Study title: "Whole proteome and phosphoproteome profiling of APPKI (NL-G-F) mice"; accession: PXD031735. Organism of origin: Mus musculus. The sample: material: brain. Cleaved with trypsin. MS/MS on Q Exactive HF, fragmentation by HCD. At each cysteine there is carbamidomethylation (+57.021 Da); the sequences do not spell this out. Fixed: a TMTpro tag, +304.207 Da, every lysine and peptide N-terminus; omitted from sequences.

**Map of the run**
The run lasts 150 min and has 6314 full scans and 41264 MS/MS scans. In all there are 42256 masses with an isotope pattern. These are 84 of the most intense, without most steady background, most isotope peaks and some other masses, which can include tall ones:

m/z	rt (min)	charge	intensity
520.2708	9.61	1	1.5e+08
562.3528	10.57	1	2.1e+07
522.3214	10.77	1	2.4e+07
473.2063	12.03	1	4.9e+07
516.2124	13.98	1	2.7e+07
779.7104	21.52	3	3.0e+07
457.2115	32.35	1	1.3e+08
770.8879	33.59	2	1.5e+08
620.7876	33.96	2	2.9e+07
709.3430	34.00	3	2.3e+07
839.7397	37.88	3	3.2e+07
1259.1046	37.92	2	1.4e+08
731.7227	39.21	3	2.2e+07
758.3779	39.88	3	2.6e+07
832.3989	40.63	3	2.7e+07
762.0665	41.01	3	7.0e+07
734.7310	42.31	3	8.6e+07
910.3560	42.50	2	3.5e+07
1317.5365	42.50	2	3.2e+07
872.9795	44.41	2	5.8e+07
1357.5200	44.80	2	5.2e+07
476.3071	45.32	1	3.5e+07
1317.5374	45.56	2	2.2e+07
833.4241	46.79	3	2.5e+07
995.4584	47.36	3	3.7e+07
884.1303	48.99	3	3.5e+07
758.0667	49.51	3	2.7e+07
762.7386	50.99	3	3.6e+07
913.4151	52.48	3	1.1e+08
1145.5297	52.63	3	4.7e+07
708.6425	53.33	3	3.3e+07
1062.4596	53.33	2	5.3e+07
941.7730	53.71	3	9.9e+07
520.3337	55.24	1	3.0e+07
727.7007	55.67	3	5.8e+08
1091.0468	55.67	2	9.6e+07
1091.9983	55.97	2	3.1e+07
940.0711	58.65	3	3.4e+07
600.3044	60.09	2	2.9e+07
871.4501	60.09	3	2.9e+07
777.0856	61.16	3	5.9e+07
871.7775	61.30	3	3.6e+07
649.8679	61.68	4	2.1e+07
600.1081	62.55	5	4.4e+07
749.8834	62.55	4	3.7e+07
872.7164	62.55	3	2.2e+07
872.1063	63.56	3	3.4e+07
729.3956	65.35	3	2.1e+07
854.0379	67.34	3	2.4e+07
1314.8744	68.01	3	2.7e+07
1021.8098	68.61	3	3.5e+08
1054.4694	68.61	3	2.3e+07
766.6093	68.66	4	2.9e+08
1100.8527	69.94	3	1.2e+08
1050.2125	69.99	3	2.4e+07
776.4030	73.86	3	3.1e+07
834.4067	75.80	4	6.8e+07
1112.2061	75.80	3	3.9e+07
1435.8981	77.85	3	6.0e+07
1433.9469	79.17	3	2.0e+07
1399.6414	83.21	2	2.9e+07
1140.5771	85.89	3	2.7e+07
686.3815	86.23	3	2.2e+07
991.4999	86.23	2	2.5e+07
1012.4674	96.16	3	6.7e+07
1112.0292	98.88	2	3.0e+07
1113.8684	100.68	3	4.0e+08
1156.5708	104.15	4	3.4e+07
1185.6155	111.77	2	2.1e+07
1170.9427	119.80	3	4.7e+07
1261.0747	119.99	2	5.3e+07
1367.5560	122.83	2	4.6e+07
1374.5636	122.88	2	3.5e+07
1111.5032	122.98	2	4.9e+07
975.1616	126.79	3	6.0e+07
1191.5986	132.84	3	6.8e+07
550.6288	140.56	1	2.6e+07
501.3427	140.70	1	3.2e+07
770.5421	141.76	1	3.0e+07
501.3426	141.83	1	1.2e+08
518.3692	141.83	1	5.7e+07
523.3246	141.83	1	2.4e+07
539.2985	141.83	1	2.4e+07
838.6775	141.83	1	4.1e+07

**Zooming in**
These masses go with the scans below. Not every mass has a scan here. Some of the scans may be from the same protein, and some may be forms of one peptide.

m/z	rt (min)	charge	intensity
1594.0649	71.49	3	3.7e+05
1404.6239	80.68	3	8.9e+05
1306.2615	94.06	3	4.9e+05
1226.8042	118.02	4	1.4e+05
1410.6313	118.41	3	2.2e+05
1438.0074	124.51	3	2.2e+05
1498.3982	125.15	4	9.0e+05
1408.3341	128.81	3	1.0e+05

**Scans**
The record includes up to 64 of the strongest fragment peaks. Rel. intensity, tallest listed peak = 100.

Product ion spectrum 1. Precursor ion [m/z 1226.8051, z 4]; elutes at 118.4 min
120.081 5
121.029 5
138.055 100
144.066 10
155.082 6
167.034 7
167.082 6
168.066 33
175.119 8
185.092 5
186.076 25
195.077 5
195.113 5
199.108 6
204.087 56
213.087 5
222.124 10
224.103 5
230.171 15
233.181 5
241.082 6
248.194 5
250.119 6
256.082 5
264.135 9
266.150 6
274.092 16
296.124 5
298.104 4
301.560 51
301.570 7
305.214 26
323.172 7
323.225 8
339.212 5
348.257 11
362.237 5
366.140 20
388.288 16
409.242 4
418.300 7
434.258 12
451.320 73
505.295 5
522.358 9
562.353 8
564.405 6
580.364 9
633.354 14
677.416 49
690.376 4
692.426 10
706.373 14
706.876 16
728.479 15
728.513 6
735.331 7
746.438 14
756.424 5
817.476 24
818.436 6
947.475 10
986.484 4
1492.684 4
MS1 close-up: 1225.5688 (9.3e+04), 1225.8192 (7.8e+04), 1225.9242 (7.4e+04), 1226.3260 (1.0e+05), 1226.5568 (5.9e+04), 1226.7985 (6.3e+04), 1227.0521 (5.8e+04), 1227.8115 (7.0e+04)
Interpreted peaks: none made
Candidate: unassigned

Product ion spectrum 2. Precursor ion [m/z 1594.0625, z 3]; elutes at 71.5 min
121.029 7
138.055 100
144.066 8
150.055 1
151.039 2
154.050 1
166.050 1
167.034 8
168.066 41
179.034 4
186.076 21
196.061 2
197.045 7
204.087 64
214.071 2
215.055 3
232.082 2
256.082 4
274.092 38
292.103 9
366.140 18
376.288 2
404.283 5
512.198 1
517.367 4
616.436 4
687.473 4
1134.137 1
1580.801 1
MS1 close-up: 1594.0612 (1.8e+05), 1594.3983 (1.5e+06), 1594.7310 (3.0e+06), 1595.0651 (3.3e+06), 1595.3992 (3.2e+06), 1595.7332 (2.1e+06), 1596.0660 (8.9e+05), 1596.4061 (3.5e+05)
Interpreted peaks: none made
Candidate: unknown

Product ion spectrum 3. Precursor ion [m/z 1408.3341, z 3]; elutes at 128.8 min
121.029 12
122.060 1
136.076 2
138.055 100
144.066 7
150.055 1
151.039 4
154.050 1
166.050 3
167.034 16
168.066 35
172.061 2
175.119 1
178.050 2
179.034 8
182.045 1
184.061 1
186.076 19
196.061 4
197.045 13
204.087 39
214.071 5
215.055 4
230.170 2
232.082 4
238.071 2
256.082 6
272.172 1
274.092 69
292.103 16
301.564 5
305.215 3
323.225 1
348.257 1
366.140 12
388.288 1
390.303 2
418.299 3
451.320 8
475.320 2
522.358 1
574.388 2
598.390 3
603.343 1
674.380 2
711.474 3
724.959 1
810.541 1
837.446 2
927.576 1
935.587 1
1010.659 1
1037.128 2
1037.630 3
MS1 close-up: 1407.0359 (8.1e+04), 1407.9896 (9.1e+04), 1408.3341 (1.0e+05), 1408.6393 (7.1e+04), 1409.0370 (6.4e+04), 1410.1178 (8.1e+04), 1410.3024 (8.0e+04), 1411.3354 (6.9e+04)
Interpreted peaks: HexNAc fragment (138.06); HexNAc fragment (144.07); HexNAc-2H2O (168.07); HexNAc-H2O (186.08); HexNAc (204.09); cleaved tag (305.22); HexHexNAc (366.14); a1 (390.30); b1 (418.30); y1 (451.32); b2 (475.32); b3 (574.39); y2 (598.39); y3 (711.47); y4 (810.54); Y0^2+ (935.59); y6 (1010.66); Y1^2+ (1037.13); Y1^2+ isotope (1037.63)
Candidate: LGVTNASLVLFK, glycosylated (about 2353 Da of glycan, composition uncertain) [high, 90%]

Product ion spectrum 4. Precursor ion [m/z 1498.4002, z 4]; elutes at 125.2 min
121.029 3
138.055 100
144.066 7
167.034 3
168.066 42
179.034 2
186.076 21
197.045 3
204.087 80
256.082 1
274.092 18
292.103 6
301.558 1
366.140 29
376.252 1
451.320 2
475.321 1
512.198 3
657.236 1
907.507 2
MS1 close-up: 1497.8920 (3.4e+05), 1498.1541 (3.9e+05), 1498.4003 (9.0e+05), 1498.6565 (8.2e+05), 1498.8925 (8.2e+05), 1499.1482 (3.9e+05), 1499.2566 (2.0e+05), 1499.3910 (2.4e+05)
Interpreted peaks: none made
Candidate: no confident match

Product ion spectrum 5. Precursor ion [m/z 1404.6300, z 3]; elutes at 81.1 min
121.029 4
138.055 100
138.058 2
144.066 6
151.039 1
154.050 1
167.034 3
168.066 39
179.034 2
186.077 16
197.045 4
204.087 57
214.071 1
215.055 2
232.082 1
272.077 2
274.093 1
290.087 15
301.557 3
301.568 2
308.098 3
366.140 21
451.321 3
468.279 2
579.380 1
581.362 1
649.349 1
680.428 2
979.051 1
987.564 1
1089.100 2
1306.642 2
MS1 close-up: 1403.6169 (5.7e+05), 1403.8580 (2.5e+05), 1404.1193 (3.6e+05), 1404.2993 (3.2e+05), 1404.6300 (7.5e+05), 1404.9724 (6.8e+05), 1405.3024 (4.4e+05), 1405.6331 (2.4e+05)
Interpreted peaks: HexNAc fragment (138.06); HexNAc fragment (144.07); HexNAc-2H2O (168.07); HexNAc-H2O (186.08); HexNAc (204.09); NeuGc-H2O (290.09); NeuGc (308.10); HexHexNAc (366.14); y1 (451.32); b1 (468.28); y2 (579.38); b2 (581.36); y3 (680.43); Y0^2+ (987.56); Y1^2+ (1089.10)
Candidate: YLN[+2236.7623]ETQQLTQK as its M+1 isotope [high, 90%]

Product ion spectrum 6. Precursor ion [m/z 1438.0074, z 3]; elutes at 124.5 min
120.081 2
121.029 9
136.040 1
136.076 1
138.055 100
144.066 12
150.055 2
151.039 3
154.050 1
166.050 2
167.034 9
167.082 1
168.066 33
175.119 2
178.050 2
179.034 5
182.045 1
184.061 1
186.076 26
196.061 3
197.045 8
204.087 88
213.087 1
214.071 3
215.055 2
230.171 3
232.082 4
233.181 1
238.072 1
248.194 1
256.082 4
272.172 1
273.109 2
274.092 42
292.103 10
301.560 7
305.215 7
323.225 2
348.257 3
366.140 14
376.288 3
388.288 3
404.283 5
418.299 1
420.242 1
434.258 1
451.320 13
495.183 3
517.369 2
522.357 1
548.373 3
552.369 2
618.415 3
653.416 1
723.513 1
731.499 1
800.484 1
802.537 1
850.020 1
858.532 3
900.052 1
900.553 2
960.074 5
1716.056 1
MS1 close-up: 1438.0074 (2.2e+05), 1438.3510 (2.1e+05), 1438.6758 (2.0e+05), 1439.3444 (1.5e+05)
Interpreted peaks: imm(F) (120.08); HexNAc fragment (138.06); HexNAc fragment (144.07); HexNAc-2H2O (168.07); HexNAc-H2O (186.08); HexNAc (204.09); NeuAc-H2O (274.09); NeuAc (292.10); cleaved tag (305.22); HexHexNAc (366.14); a1 (376.29); b1 (404.28); y1 (451.32); b2 (517.37); y2 (552.37); b3 (618.42); y3 (653.42); b4 (731.50); y4 (800.48); b5 (802.54); Y0^2+ (858.53); Y1^2+ (960.07); Y0 (1716.06)
Candidate: VLTLANFTTK, glycosylated (about 2596 Da of glycan, composition uncertain) [high, 90%]

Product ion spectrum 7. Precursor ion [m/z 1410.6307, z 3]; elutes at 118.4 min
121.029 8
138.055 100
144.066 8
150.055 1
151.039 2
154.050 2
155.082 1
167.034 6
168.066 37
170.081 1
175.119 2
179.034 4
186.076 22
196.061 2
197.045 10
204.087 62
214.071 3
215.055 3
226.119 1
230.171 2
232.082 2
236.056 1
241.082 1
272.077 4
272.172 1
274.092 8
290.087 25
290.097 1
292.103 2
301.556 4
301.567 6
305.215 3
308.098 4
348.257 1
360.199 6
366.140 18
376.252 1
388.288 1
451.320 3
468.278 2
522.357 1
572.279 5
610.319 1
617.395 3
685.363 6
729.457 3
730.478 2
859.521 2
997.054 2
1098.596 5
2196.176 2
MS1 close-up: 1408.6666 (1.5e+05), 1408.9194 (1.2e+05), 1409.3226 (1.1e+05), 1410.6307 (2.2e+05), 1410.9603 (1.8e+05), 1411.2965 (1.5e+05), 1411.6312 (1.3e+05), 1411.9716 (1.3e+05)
Interpreted peaks: HexNAc fragment (138.06); HexNAc fragment (144.07); HexNAc-2H2O (168.07); y1 (175.12); HexNAc-H2O (186.08); HexNAc (204.09); NeuGc-H2O (290.09); cleaved tag (305.22); NeuGc (308.10); y3 (360.20); HexHexNAc (366.14); b1 (468.28); y5 (572.28); y6 (685.36); Y0^2+ (997.05); Y1^2+ (1098.60); Y1 (2196.18)
Candidate: YTGNASALLILPDQGR with an N-glycan of about 2237 Da, composition not settled [high, 90%]

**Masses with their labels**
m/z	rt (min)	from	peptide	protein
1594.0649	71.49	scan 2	unlabelled	-
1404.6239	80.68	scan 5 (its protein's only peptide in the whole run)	YLN[+2236.7623]ETQQLTQK as its M+1 isotope	Mug1 (rests on one peptide)
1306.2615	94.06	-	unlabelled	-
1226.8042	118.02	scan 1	unlabelled	-
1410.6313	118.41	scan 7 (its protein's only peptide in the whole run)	YTGNASALLILPDQGR carrying about 2237 Da of N-glycan of unsettled composition	Serpina3k (rests on one peptide)
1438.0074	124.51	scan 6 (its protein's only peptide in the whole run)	VLTLANFTTK plus an N-glycan near 2596 Da; its composition is open	Thy1 (rests on one peptide)
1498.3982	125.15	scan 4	unlabelled	-
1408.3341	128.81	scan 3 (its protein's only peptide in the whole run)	LGVTNASLVLFK with an N-glycan of about 2353 Da, composition not settled	Lsamp (rests on one peptide)